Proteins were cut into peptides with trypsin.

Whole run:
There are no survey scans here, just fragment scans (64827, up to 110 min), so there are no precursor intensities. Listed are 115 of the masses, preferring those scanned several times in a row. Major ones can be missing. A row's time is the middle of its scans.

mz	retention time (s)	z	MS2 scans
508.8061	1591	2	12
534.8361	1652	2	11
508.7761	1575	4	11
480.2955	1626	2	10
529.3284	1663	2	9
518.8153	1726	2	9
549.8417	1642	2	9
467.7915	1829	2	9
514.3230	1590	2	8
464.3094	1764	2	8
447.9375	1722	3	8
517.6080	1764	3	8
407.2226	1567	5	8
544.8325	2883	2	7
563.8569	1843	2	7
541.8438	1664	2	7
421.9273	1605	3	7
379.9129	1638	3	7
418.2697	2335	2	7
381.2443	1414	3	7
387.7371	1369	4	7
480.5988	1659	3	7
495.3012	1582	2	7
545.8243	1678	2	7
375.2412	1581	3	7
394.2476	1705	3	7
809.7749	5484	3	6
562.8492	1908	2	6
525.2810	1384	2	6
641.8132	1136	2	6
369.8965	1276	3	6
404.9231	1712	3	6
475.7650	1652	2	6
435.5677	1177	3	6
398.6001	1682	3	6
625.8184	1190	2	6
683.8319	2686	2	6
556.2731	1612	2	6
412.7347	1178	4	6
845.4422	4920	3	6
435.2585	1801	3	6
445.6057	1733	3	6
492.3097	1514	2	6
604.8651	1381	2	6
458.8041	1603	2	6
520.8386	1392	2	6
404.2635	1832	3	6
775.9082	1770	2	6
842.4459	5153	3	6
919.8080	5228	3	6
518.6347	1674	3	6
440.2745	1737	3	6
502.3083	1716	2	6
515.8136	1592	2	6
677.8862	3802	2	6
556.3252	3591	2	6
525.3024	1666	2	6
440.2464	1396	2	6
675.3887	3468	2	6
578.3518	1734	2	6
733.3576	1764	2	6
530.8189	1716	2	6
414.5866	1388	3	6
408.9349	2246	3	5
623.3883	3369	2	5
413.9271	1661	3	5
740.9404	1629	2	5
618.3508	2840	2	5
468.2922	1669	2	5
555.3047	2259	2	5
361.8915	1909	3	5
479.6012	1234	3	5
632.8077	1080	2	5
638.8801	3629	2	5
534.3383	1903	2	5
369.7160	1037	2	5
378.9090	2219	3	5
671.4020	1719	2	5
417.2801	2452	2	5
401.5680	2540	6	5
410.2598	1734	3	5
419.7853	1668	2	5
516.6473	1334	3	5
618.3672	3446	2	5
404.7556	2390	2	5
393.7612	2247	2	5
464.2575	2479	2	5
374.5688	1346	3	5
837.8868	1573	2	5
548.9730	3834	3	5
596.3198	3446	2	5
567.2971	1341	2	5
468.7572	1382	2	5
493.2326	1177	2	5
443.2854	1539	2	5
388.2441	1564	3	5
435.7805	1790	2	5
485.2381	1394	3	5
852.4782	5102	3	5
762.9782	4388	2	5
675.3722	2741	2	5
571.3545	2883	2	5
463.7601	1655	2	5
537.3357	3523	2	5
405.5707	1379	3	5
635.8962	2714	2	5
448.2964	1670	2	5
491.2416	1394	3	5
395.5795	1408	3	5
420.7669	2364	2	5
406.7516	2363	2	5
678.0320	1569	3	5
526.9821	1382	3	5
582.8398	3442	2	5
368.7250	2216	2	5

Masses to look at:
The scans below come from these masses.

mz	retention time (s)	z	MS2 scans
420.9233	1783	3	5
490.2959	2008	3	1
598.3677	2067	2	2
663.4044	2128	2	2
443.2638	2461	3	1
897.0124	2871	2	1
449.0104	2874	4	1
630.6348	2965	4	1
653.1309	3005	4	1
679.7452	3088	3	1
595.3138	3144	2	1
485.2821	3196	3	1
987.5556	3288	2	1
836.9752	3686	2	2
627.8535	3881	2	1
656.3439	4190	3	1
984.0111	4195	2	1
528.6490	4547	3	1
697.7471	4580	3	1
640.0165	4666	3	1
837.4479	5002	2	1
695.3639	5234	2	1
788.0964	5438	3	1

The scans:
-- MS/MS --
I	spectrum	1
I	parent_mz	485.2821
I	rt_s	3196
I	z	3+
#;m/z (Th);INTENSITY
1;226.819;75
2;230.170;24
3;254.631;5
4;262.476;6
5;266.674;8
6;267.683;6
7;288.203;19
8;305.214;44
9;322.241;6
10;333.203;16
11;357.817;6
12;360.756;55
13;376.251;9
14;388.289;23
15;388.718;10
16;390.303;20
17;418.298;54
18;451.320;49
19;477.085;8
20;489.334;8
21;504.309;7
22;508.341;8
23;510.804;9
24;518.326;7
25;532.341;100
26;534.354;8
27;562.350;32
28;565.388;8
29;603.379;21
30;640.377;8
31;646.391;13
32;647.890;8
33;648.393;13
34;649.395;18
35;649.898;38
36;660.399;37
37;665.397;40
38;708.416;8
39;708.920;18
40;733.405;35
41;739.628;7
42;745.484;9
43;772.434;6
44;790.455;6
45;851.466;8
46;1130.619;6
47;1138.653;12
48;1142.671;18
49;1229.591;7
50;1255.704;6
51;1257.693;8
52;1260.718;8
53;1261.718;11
Annotation: 451.320 y1 +K[TMTpro] | 534.354 y2 +T[Dehydrated] | 267.683 y2²⁺ | 665.397 y3 +M | 333.203 y3²⁺ | 851.466 y5 +GE | 418.298 b1 +[TMTpro]-I | 532.341 b2 +N | 603.379 b3 +A | 660.399 b4 +G | 388.718 y4-H2O²⁺ | 390.303 a1 | 305.214 whole tag
Putative peptide: [TMTpro]-INAGEMT[Dehydrated]K[TMTpro] [90%]

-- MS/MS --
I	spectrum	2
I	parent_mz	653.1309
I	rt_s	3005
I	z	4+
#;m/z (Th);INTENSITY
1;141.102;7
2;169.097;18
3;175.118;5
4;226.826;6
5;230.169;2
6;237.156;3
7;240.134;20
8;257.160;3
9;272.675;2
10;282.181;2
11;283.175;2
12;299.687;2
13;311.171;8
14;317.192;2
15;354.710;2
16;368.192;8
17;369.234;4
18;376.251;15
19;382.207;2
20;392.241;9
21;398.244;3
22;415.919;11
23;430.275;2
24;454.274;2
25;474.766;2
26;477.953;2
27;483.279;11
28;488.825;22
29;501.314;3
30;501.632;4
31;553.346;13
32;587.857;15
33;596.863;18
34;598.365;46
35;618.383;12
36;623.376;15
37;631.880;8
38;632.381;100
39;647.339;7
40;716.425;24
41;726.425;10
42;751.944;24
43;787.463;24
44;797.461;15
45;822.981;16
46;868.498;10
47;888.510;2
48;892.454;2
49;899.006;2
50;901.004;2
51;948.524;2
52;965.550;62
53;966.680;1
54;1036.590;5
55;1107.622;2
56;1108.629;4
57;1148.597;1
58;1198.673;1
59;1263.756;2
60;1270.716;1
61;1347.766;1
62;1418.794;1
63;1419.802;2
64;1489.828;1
Annotation: 175.118 y1 +R | 317.192 y3 +AA | 430.275 y4 +L | 501.314 y5 +A | 598.365 y6 +P | 299.687 y6²⁺ | 726.425 y7 +Q | 797.461 y8 +A | 868.498 y9 +A | 965.550 y10 +P | 483.279 y10²⁺ | 1036.590 y11 +A | 1107.622 y12 +A | 376.251 b1 +[TMTpro]-A | 488.825 b4²⁺ +PAK[TMTpro] | 553.346 b5²⁺ +E | 596.863 b6²⁺ +S | 1263.756 b7 +A | 632.381 b7²⁺ | 716.425 b9²⁺ +PA | 751.944 b10²⁺ +A | 787.463 b11²⁺ +A | 822.981 b12²⁺ +A | 948.524 y10-NH3 | 474.766 y10-NH3²⁺ | 1108.629 y21-H2O²⁺ | 587.857 b6-H2O²⁺ | 623.376 b7-H2O²⁺ | 141.102 internal PA-CO | 169.097 internal PA | 240.134 internal APA | 282.181 internal PAL | 311.171 internal APAA | 368.192 internal PAAQ | 382.207 internal PAAAA | 888.510 internal PAK[TMTpro]ESA
Putative peptide: [TMTpro]-APAK[TMTpro]ESAPAAAAPAAQPALAAR [99%]

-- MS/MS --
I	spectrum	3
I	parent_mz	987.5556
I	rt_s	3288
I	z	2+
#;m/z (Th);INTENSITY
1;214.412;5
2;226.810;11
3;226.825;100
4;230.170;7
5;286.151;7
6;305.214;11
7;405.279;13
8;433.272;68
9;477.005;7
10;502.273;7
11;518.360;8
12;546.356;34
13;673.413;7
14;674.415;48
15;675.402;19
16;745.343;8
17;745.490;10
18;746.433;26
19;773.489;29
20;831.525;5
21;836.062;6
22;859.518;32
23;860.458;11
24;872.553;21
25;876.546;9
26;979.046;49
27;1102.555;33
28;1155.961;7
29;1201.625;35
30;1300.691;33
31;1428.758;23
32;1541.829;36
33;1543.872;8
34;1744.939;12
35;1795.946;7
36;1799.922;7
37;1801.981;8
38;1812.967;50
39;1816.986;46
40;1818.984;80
Annotation: 502.273 y4 | 860.458 y8 | 1102.555 y10 +NQ | 1201.625 y11 +V | 1300.691 y12 +V | 1428.758 y13 +Q | 1541.829 y14 +L | 433.272 b1 +[TMTpro]-Q | 546.356 b2 +L | 674.415 b3 +Q | 773.489 b4 +V | 872.553 b5 +V | 1543.872 b12 | 286.151 y2-NH3 | 405.279 a1 | 518.360 a2 | 745.490 a4 | 979.046 parent-NH3²⁺ | 305.214 whole tag
Putative peptide: [TMTpro]-QLQVVNQSSALAQQR [99%]

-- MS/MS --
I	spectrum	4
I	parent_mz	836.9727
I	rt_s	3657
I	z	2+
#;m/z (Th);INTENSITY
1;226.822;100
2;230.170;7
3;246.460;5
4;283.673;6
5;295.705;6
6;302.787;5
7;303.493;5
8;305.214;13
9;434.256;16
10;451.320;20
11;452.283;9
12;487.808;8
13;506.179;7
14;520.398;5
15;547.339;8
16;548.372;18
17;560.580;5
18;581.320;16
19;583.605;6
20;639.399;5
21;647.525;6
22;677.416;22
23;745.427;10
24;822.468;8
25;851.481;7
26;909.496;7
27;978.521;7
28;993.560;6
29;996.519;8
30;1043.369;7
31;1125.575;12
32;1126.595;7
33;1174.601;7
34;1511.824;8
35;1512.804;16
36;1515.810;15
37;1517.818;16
Annotation: 451.320 y1 +K[TMTpro] | 677.416 y3 +PE | 851.481 y5 +SS | 1126.595 y7 +FQ | 434.256 b1 +[TMTpro]-E | 547.339 b2 +L | 822.468 b4 +FQ | 909.496 b5 +S | 996.519 b6 +S | 978.521 b6-H2O | 305.214 whole tag
Putative peptide: [TMTpro]-ELFQSSPEK[TMTpro] [98%]

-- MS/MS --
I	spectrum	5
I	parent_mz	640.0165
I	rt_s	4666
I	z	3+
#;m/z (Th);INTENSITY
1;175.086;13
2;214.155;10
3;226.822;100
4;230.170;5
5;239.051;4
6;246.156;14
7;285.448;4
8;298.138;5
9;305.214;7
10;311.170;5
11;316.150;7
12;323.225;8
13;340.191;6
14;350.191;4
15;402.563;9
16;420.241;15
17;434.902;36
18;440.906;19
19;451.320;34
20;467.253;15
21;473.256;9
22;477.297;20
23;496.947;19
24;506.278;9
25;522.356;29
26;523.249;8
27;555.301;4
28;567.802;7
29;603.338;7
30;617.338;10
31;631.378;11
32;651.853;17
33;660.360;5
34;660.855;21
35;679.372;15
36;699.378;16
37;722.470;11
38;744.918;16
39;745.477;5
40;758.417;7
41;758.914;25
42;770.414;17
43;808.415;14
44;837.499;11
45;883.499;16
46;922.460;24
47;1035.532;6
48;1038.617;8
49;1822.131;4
Annotation: 246.156 y2 +AR | 699.378 y6 | 350.191 y6²⁺ | 770.414 y7 +A | 883.499 y8 +I | 477.297 b2 +[TMTpro]-TA | 679.372 b3 +W[Oxidation] | 808.415 b4 +E | 922.460 b5 +N | 1035.532 b6 +I | 305.214 whole tag
Putative peptide: [TMTpro]-TAW[Oxidation]ENIIAPQLDAR [90%]

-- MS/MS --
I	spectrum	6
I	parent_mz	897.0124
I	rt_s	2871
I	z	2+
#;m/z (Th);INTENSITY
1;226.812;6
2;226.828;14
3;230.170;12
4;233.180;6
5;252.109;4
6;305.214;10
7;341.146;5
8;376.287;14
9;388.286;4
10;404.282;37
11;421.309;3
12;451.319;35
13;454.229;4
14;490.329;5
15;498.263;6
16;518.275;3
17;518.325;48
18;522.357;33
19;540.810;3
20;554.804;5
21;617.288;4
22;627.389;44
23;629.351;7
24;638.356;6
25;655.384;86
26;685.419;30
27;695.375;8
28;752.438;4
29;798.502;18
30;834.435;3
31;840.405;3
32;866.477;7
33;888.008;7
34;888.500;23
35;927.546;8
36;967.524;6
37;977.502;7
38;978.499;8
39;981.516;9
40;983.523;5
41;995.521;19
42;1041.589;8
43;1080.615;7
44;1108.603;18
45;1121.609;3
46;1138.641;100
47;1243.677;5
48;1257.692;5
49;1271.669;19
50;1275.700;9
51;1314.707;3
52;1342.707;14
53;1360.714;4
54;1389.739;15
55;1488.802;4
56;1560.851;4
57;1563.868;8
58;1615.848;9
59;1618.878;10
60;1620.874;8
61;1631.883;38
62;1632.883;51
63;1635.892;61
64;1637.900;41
Annotation: 451.319 y1 +K[TMTpro] | 522.357 y2 +A | 685.419 y3 +Y | 798.502 y4 +L | 927.546 y5 +E | 1041.589 y6 +N | 1138.641 y7 +P | 1275.700 y8 +H | 638.356 y8²⁺ | 1389.739 y9 +N | 695.375 y9²⁺ | 404.282 b1 +[TMTpro]-V | 518.325 b2 +N | 655.384 b3 +H | 752.438 b4 +P | 866.477 b5 +N | 995.521 b6 +E | 498.263 b6²⁺ | 1108.603 b7 +L | 554.804 b7²⁺ | 1271.669 b8 +Y | 1342.707 b9 +A | 1121.609 y7-NH3 | 1257.692 y8-H2O | 629.351 y8-H2O²⁺ | 978.499 b6-NH3 | 376.287 a1 | 490.329 a2 | 627.389 a3 | 967.524 a6 | 1080.615 a7 | 1243.677 a8 | 1314.707 a9 | 888.008 parent-H2O²⁺ | 888.500 parent-NH3²⁺ | 252.109 internal NH | 341.146 internal PNE | 454.229 internal PNEL | 617.288 internal PNELY | 305.214 whole tag
Putative peptide: [TMTpro]-VNHPNELYAK[TMTpro] [99%]

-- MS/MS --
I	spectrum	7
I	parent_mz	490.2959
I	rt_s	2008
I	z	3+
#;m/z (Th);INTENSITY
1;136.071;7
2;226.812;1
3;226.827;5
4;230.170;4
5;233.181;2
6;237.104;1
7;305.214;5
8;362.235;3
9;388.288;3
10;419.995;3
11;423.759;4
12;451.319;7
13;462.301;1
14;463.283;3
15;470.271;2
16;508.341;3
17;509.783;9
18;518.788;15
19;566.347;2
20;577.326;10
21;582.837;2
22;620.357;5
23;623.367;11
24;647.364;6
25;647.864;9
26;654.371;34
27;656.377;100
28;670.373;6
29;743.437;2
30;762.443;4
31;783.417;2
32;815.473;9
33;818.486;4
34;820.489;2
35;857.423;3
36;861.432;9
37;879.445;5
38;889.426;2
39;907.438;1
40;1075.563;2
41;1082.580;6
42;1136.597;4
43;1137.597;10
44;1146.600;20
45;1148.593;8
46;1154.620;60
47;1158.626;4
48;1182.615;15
Annotation: 451.319 y1 +K[TMTpro] | 566.347 y2 +D | 623.367 y3 +G | 362.235 b1 +[TMTpro]-G | 463.283 b2 +T | 577.326 b3 +N | 423.759 b5²⁺ +IR | 509.783 b7²⁺ +GD | 762.443 y4-NH3 | 305.214 whole tag
Putative peptide: [TMTpro]-GTNIRGDK[TMTpro] [90%]

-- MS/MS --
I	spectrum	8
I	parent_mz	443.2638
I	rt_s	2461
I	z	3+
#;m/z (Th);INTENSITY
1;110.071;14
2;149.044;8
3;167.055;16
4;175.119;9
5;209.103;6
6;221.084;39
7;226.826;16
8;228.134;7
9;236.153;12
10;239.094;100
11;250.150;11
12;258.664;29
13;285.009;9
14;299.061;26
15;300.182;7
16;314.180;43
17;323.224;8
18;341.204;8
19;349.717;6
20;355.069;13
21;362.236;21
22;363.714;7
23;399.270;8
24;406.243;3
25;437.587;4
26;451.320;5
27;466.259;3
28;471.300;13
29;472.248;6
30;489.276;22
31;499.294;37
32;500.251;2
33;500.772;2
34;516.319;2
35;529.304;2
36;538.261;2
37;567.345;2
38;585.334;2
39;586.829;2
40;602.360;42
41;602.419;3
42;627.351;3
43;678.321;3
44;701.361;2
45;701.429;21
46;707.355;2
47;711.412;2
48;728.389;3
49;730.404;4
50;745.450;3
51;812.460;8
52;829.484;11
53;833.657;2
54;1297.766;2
Annotation: 175.119 y1 +R | 489.276 y4 +NLS | 602.360 y5 +I | 701.429 y6 +V | 829.484 y7 +Q | 362.236 b1 +[TMTpro]-G | 499.294 b2 +H | 250.150 b2²⁺ | 627.351 b3 +Q | 314.180 b3²⁺ | 363.714 b4²⁺ +V | 472.248 y4-NH3 | 585.334 y5-NH3 | 812.460 y7-NH3 | 406.243 y7-H2O²⁺ | 471.300 a2 | 437.587 parent-NH3³⁺ | 228.134 internal QV | 110.071 Imm-H
Putative peptide: [TMTpro]-GHQVINLSR [99%]

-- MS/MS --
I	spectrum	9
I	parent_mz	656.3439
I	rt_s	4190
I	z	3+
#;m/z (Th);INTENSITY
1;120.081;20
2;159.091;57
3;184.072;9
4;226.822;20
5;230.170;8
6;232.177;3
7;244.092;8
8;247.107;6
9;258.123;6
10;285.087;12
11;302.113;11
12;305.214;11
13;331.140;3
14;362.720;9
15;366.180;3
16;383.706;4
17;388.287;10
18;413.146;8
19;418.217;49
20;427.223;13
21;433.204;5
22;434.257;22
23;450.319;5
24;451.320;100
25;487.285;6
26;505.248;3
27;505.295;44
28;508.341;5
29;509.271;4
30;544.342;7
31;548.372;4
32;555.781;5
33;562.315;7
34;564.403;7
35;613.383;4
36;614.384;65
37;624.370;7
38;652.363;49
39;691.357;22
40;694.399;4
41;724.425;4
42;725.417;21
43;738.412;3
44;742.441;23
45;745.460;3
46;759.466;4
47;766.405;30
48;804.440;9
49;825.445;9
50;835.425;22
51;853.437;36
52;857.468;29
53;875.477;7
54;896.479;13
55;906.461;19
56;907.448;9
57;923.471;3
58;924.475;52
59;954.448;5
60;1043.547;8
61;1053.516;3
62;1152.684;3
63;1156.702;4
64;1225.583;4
Annotation: 451.320 y1 +K[TMTpro] | 614.384 y2 +Y | 742.441 y3 +Q | 857.468 y4 +D | 1043.547 y5 +W | 434.257 b1 +[TMTpro]-E | 505.295 b2 +A | 652.363 b3 +F | 766.405 b4 +N | 853.437 b5 +S | 924.475 b6 +A | 1225.583 b8 +WD | 725.417 y3-NH3 | 487.285 b2-H2O | 835.425 b5-H2O | 906.461 b6-H2O | 907.448 b6-NH3 | 624.370 a3 | 738.412 a4 | 825.445 a5 | 896.479 a6 | 244.092 internal DQ | 258.123 internal AW | 302.113 internal WD | 120.081 Imm-F | 159.091 Imm-W | 305.214 whole tag
Putative peptide: [TMTpro]-EAFNSAWDQYK[TMTpro] [99%]

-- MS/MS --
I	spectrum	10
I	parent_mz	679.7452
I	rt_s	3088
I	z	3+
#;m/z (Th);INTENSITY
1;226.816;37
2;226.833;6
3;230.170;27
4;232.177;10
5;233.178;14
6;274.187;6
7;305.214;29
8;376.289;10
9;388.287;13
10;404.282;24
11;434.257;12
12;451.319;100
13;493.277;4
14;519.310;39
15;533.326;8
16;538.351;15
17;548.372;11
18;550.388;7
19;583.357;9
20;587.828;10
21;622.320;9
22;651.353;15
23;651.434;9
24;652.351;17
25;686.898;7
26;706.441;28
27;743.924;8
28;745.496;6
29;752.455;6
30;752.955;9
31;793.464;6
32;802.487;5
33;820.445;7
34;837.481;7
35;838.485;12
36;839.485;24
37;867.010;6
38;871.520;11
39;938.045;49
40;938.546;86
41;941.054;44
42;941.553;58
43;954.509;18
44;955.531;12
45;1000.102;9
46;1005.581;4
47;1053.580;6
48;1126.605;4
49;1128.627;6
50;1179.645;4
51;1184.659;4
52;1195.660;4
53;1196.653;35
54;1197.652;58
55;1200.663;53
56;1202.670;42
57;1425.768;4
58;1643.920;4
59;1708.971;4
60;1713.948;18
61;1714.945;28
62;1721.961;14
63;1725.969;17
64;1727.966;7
Annotation: 451.319 y1 +K[TMTpro] | 550.388 y2 +V | 651.434 y3 +T | 871.520 y5 +GY | 752.455 y8²⁺ +AEK[TMTpro] | 434.257 b1 +[TMTpro]-E | 533.326 b2 +V | 583.357 b5²⁺ +AEK[TMTpro] | 743.924 b8²⁺ +GYT | 793.464 b9²⁺ +V | 305.214 whole tag | 752.955 y8²⁺ isotope
Putative peptide: [TMTpro]-EVAEK[TMTpro]GYTVK[TMTpro] with an M+1 precursor [80%]

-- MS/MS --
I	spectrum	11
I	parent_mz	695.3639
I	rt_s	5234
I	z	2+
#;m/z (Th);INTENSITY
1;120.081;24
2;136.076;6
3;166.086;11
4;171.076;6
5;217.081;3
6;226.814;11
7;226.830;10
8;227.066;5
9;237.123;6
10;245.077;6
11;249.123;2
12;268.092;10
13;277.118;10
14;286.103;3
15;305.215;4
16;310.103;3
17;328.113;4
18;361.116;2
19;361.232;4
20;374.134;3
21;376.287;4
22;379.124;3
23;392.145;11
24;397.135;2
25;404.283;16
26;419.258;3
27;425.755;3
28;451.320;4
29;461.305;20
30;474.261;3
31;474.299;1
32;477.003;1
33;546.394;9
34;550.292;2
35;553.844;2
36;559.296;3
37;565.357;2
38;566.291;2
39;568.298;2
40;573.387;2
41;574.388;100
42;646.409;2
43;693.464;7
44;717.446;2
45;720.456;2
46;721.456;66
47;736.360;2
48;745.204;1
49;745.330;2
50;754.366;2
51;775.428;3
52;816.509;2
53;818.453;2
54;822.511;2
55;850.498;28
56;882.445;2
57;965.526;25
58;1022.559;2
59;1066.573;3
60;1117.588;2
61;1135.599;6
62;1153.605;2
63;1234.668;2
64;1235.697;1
Annotation: 166.086 y1 +F | 237.123 y2 +A | 404.283 b1 +[TMTpro]-V | 461.305 b2 +G | 574.388 b3 +L | 721.456 b4 +F | 850.498 b5 +Q[Deamidated] | 965.526 b6 +D | 1066.573 b7 +T | 1153.605 b8 +S | 1135.599 b8-H2O | 376.287 a1 | 546.394 a3 | 693.464 a4 | 217.081 internal DT | 245.077 internal Q[Deamidated]D | 249.123 internal FQ[Deamidated]-CO | 277.118 internal FQ[Deamidated] | 392.145 internal FQ[Deamidated]D | 120.081 Imm-F | 305.215 whole tag
Putative peptide: [TMTpro]-VGLFQ[Deamidated]DTSAF [99%]

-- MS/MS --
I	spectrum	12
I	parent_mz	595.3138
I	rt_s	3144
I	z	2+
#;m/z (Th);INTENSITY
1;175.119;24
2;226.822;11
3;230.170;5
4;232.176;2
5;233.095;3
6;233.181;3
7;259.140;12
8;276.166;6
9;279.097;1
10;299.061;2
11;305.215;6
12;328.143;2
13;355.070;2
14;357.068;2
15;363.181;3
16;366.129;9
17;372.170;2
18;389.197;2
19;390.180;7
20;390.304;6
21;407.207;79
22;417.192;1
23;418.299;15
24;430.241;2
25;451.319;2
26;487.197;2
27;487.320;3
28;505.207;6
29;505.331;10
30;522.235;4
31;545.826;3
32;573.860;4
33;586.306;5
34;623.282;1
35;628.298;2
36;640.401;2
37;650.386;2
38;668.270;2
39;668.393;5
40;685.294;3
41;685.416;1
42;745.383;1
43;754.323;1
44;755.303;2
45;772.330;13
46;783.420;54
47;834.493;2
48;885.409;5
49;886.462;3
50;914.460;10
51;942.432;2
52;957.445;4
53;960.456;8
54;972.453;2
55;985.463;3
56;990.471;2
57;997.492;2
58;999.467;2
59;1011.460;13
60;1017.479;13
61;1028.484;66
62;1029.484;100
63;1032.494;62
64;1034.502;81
Annotation: 175.119 y1 +R | 276.166 y2 +T | 407.207 y3 +M | 522.235 y4 +D | 685.294 y5 +Y | 772.330 y6 +S | 418.299 b1 +[TMTpro]-L | 505.331 b2 +S | 668.393 b3 +Y | 783.420 b4 +D | 914.460 b5 +M | 259.140 y2-NH3 | 389.197 y3-H2O | 390.180 y3-NH3 | 505.207 y4-NH3 | 668.270 y5-NH3 | 754.323 y6-H2O | 755.303 y6-NH3 | 487.320 b2-H2O | 650.386 b3-H2O | 997.492 b6-H2O | 390.304 a1 | 640.401 a3 | 886.462 a5 | 586.306 parent-H2O²⁺ | 366.129 internal SYD | 305.215 whole tag
Putative peptide: [TMTpro]-LSYDMTR [99%]

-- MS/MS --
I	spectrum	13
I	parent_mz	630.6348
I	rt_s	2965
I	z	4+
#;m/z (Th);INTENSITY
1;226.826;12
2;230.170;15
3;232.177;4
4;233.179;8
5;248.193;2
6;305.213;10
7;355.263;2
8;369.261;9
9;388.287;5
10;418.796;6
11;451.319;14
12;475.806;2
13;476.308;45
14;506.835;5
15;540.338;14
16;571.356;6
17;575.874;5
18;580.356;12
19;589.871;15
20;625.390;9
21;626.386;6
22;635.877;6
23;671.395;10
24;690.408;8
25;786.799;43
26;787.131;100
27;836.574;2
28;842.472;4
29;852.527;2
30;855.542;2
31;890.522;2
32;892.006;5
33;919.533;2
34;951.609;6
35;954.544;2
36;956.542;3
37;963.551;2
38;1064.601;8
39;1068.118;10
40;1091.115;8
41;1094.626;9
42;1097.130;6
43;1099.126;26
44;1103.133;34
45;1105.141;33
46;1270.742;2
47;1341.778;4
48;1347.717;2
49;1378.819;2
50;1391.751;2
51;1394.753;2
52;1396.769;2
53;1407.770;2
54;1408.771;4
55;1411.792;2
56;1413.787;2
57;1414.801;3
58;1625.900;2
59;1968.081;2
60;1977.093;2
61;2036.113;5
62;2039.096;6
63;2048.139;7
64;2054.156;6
Annotation: 451.319 y1 +K[TMTpro] | 580.356 y2 +E | 506.835 y3²⁺ +K[TMTpro] | 571.356 y4²⁺ +E | 1270.742 y5 +E | 635.877 y5²⁺ | 1341.778 y6 +A | 671.395 y6²⁺ | 842.472 y9²⁺ +DQV | 892.006 y10²⁺ +V | 369.261 b1²⁺ +[TMTpro]-K[TMTpro] | 418.796 b2²⁺ +V | 951.609 b3 +D | 476.308 b3²⁺ | 540.338 b4²⁺ +Q | 589.871 b5²⁺ +V | 625.390 b6²⁺ +A | 1378.819 b7 +E | 690.408 b10³⁺ +EK[TMTpro]E | 305.213 whole tag
Putative peptide: [TMTpro]-K[TMTpro]VDQVAEEK[TMTpro]EK[TMTpro] [99%]

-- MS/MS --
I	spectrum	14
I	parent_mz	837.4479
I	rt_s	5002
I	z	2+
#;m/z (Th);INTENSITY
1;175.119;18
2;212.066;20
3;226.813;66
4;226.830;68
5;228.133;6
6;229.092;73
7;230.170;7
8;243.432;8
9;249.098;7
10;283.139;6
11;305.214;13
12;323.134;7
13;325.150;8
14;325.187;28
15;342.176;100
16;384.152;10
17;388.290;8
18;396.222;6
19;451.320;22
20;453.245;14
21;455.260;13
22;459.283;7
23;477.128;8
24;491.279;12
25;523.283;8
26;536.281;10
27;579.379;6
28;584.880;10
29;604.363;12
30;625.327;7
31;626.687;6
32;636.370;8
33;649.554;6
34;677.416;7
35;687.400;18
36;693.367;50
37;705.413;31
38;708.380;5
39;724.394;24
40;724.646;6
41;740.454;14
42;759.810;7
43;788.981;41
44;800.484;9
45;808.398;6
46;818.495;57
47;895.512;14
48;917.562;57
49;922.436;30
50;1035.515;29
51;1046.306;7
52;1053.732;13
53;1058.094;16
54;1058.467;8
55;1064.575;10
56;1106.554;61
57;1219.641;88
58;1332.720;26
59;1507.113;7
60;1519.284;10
Annotation: 175.119 y1 +R | 693.367 y6 | 808.398 y7 +D | 922.436 y8 +N | 1035.515 y9 +L | 1106.554 y10 +A | 1219.641 y11 +L | 1332.720 y12 +I | 229.092 b2 +NN | 342.176 b3 +L | 455.260 b4 +I | 212.066 b2-NH3 | 325.150 b3-NH3 | 228.133 internal NL
Putative peptide: NNLILALNDGSFNLR [99%]

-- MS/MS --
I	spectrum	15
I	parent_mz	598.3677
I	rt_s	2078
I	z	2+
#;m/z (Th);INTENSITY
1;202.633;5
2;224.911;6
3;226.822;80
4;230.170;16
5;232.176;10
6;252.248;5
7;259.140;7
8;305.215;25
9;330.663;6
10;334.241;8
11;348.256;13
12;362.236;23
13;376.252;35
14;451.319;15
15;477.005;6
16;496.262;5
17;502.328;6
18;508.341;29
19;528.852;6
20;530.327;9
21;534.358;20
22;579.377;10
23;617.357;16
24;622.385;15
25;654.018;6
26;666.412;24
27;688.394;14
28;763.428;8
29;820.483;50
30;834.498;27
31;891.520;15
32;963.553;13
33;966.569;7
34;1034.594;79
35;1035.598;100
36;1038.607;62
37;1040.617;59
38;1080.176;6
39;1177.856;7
Annotation: 451.319 y1 +K[TMTpro] | 508.341 y2 +G | 579.377 y3 +A | 666.412 y4 +S | 834.498 y6 +PA | 362.236 b1 +[TMTpro]-G | 530.327 b3 +PA | 617.357 b4 +S | 688.394 b5 +A | 334.241 a1 | 502.328 a3 | 305.215 whole tag
Putative peptide: [TMTpro]-GPASAGK[TMTpro] [99%]

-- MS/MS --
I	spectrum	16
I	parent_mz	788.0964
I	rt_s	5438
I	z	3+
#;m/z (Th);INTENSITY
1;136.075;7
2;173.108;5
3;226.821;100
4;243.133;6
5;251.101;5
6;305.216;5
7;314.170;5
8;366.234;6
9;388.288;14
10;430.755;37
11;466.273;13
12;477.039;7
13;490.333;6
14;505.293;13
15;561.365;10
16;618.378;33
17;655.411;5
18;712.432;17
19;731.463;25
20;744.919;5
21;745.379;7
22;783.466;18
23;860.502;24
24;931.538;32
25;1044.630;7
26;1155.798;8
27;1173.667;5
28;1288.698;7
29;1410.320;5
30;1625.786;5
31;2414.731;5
Annotation: 655.411 y3 +K[TMTpro]FG | 712.432 y4 +G | 783.466 y5 +A | 505.293 b2 +[TMTpro]-AE | 618.378 b3 +I | 731.463 b4 +I | 860.502 b5 +E | 931.538 b6 +A | 1044.630 b7 +I | 1173.667 b8 +E | 1288.698 b9 +D | 243.133 internal EI | 314.170 internal IEA | 490.333 internal GK[TMTpro] | 561.365 internal AGK[TMTpro] | 136.075 Imm-Y | 305.216 whole tag
Putative peptide: [TMTpro]-AEIIEAIEDYQAGK[TMTpro]FG [99%]

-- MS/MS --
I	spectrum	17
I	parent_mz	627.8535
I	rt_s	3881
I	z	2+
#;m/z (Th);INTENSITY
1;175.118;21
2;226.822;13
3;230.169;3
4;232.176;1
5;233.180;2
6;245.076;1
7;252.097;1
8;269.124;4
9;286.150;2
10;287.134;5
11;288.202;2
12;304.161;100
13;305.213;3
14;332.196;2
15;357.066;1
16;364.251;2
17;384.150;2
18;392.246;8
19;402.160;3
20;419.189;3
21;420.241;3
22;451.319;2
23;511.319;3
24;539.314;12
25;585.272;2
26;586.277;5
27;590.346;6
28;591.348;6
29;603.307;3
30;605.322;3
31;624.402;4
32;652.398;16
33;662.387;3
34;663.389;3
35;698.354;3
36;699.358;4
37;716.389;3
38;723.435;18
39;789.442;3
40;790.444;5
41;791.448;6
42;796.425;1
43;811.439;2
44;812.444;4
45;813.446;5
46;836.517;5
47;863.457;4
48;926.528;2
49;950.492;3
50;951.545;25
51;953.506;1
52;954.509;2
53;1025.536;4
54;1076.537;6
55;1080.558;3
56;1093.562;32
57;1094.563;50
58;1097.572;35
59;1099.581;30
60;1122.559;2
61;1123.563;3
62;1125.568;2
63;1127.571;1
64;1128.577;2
Annotation: 175.118 y1 +R | 304.161 y2 +E | 419.189 y3 +D | 603.307 y5 +AL | 716.389 y6 +I | 863.457 y7 +F | 392.246 b1 +[TMTpro]-S | 539.314 b2 +F | 652.398 b3 +I | 723.435 b4 +A | 836.517 b5 +L | 951.545 b6 +D | 286.150 y2-H2O | 287.134 y2-NH3 | 402.160 y3-NH3 | 586.277 y5-NH3 | 364.251 a1 | 511.319 a2 | 624.402 a3 | 245.076 internal DE | 332.196 internal FIA | 305.213 whole tag
Putative peptide: [TMTpro]-SFIALDER [99%]

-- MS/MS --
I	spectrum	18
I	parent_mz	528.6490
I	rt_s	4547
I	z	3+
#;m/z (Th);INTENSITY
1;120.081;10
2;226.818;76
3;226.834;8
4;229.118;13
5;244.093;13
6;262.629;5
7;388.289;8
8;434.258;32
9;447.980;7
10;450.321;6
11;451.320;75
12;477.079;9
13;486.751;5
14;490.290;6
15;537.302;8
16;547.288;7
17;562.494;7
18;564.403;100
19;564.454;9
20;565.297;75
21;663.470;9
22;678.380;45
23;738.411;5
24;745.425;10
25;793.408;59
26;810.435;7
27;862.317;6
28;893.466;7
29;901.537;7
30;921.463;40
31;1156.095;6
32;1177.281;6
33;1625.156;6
Annotation: 451.320 y1 +K[TMTpro] | 564.403 y2 +L | 663.470 y3 +V | 434.258 b1 +[TMTpro]-E | 565.297 b2 +M | 678.380 b3 +L | 793.408 b4 +D | 921.463 b5 +Q | 547.288 b2-H2O | 537.302 a2 | 893.466 a5 | 229.118 internal LD | 244.093 internal DQ
Putative peptide: [TMTpro]-EMLDQVLK[TMTpro] [99%]

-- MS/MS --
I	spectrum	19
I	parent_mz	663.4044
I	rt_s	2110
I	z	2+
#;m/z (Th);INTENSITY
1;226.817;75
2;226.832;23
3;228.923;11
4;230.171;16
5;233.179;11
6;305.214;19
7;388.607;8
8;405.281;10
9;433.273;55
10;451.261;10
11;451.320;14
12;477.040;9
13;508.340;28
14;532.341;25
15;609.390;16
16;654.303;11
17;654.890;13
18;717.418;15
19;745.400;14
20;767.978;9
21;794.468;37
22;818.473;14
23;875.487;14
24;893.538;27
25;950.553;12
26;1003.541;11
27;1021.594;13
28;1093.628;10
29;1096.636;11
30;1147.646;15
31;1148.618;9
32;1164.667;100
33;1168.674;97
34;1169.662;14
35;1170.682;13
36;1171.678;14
Annotation: 451.320 y1 +K[TMTpro] | 508.340 y2 +G | 794.468 y5 +ASQ | 893.538 y6 +V | 433.273 b1 +[TMTpro]-Q | 532.341 b2 +V | 818.473 b5 +ASQ | 875.487 b6 +G | 405.281 a1 | 654.890 parent-NH3²⁺ | 305.214 whole tag
Putative peptide: [TMTpro]-QVASQGK[TMTpro] [40%]

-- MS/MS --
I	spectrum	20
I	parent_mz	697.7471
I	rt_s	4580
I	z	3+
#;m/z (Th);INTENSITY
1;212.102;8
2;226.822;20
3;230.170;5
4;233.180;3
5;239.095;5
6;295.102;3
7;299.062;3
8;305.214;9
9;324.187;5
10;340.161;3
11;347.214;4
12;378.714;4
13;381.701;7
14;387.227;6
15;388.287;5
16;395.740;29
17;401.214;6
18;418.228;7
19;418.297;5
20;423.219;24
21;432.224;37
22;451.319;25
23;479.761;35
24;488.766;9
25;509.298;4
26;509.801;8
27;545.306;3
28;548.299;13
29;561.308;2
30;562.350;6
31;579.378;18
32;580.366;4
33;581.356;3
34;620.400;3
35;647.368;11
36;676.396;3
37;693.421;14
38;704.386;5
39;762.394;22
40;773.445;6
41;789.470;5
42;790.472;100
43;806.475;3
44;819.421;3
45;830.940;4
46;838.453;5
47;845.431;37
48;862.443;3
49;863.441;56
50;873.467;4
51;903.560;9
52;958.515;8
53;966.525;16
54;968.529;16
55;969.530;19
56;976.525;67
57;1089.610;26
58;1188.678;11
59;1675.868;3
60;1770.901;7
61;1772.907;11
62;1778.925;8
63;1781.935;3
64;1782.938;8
Annotation: 451.319 y1 +K[TMTpro] | 579.378 y2 +Q | 693.421 y3 +N | 347.214 y3²⁺ | 790.472 y4 +P | 395.740 y4²⁺ | 903.560 y5 +I | 548.299 b2 +[TMTpro]-EN | 647.368 b3 +V | 762.394 b4 +D | 863.441 b5 +T | 976.525 b6 +L | 1089.610 b7 +I | 1188.678 b8 +V | 562.350 y2-NH3 | 676.396 y3-NH3 | 773.445 y4-NH3 | 387.227 y4-NH3²⁺ | 845.431 b5-H2O | 958.515 b6-H2O | 212.102 internal PN | 340.161 internal PNQ | 305.214 whole tag
Putative peptide: [TMTpro]-ENVDTLIVIPNQK[TMTpro] [99%]

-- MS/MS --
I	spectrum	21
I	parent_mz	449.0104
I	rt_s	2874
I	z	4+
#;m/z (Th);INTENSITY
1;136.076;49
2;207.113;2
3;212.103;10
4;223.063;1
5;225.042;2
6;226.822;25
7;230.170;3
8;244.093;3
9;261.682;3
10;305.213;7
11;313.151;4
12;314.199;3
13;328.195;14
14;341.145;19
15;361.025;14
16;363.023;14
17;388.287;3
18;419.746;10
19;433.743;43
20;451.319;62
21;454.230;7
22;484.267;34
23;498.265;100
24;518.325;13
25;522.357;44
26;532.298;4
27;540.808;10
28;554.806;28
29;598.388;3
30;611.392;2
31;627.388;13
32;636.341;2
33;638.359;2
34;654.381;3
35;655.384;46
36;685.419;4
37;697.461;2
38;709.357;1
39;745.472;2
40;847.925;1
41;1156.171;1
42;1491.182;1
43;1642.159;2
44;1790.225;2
Same neutral mass as scan 6, at another charge and at about the same time. Shared peaks include scan 6's b2, b3, b6²⁺, b7²⁺, y1, y2, y3 and y8²⁺.
Annotation: 451.319 y1 +K[TMTpro] | 522.357 y2 +A | 261.682 y2²⁺ | 685.419 y3 +Y | 638.359 y8²⁺ | 518.325 b2 +[TMTpro]-VN | 655.384 b3 +H | 328.195 b3²⁺ | 433.743 b5²⁺ +PN | 498.265 b6²⁺ +E | 554.806 b7²⁺ +L | 636.341 b8²⁺ +Y | 627.388 a3 | 212.103 internal PN | 244.093 internal NE | 341.145 internal PNE | 454.230 internal PNEL | 136.076 Imm-Y | 305.213 whole tag
Putative peptide: [TMTpro]-VNHPNELYAK[TMTpro] [99%]

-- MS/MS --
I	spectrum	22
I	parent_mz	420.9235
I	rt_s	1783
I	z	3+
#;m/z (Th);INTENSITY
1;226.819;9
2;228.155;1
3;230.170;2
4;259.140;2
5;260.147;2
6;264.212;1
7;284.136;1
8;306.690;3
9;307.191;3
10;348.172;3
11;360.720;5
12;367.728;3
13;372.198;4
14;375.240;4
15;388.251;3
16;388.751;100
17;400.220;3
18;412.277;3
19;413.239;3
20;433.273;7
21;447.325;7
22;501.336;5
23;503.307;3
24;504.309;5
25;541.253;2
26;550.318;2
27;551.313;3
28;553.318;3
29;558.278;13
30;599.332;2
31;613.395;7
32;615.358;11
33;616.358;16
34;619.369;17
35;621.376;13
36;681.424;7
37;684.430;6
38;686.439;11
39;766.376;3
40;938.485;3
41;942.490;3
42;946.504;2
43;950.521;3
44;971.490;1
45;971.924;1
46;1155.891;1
Annotation: none made
Putative peptide: not identified

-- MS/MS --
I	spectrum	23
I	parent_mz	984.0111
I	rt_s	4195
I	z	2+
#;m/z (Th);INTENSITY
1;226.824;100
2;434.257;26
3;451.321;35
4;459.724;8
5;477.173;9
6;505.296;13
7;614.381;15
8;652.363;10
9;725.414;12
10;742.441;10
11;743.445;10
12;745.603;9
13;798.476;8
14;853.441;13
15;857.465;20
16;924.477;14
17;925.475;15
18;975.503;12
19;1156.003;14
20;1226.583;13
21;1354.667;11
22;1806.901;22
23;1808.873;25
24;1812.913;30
Same neutral mass as scan 9, in a different charge state and at about the same time. Recurring here: that scan's b2, b3, b5, b6, y1, y2, y3 and y4.
Annotation: 451.321 y1 +K[TMTpro] | 614.381 y2 +Y | 742.441 y3 +Q | 857.465 y4 +D | 434.257 b1 +[TMTpro]-E | 505.296 b2 +A | 652.363 b3 +F | 853.441 b5 +NS | 924.477 b6 +A | 725.414 y3-NH3 | 975.503 parent-NH3²⁺ | 925.475 b6 isotope
Putative peptide: [TMTpro]-EAFNSAWDQYK[TMTpro] [99%]

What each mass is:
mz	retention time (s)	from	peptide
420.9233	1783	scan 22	unknown
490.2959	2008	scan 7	[TMTpro]-GTNIRGDK[TMTpro]
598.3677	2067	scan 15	[TMTpro]-GPASAGK[TMTpro]
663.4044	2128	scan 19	[TMTpro]-QVASQGK[TMTpro] (only a guess)
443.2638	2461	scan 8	[TMTpro]-GHQVINLSR
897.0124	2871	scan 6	[TMTpro]-VNHPNELYAK[TMTpro]
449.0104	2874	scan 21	[TMTpro]-VNHPNELYAK[TMTpro]
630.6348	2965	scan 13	[TMTpro]-K[TMTpro]VDQVAEEK[TMTpro]EK[TMTpro]
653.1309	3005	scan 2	[TMTpro]-APAK[TMTpro]ESAPAAAAPAAQPALAAR
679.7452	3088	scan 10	[TMTpro]-EVAEK[TMTpro]GYTVK[TMTpro] with an M+1 precursor (uncertain)
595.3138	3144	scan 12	[TMTpro]-LSYDMTR
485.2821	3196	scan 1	[TMTpro]-INAGEMT[Dehydrated]K[TMTpro]
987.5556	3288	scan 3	[TMTpro]-QLQVVNQSSALAQQR
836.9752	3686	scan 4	[TMTpro]-ELFQSSPEK[TMTpro]
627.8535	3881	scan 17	[TMTpro]-SFIALDER
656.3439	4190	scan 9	[TMTpro]-EAFNSAWDQYK[TMTpro]
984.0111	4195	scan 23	[TMTpro]-EAFNSAWDQYK[TMTpro]
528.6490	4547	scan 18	[TMTpro]-EMLDQVLK[TMTpro]
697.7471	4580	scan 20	[TMTpro]-ENVDTLIVIPNQK[TMTpro]
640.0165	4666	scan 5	[TMTpro]-TAW[Oxidation]ENIIAPQLDAR
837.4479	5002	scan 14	NNLILALNDGSFNLR
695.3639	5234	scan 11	[TMTpro]-VGLFQ[Deamidated]DTSAF
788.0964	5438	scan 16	[TMTpro]-AEIIEAIEDYQAGK[TMTpro]FG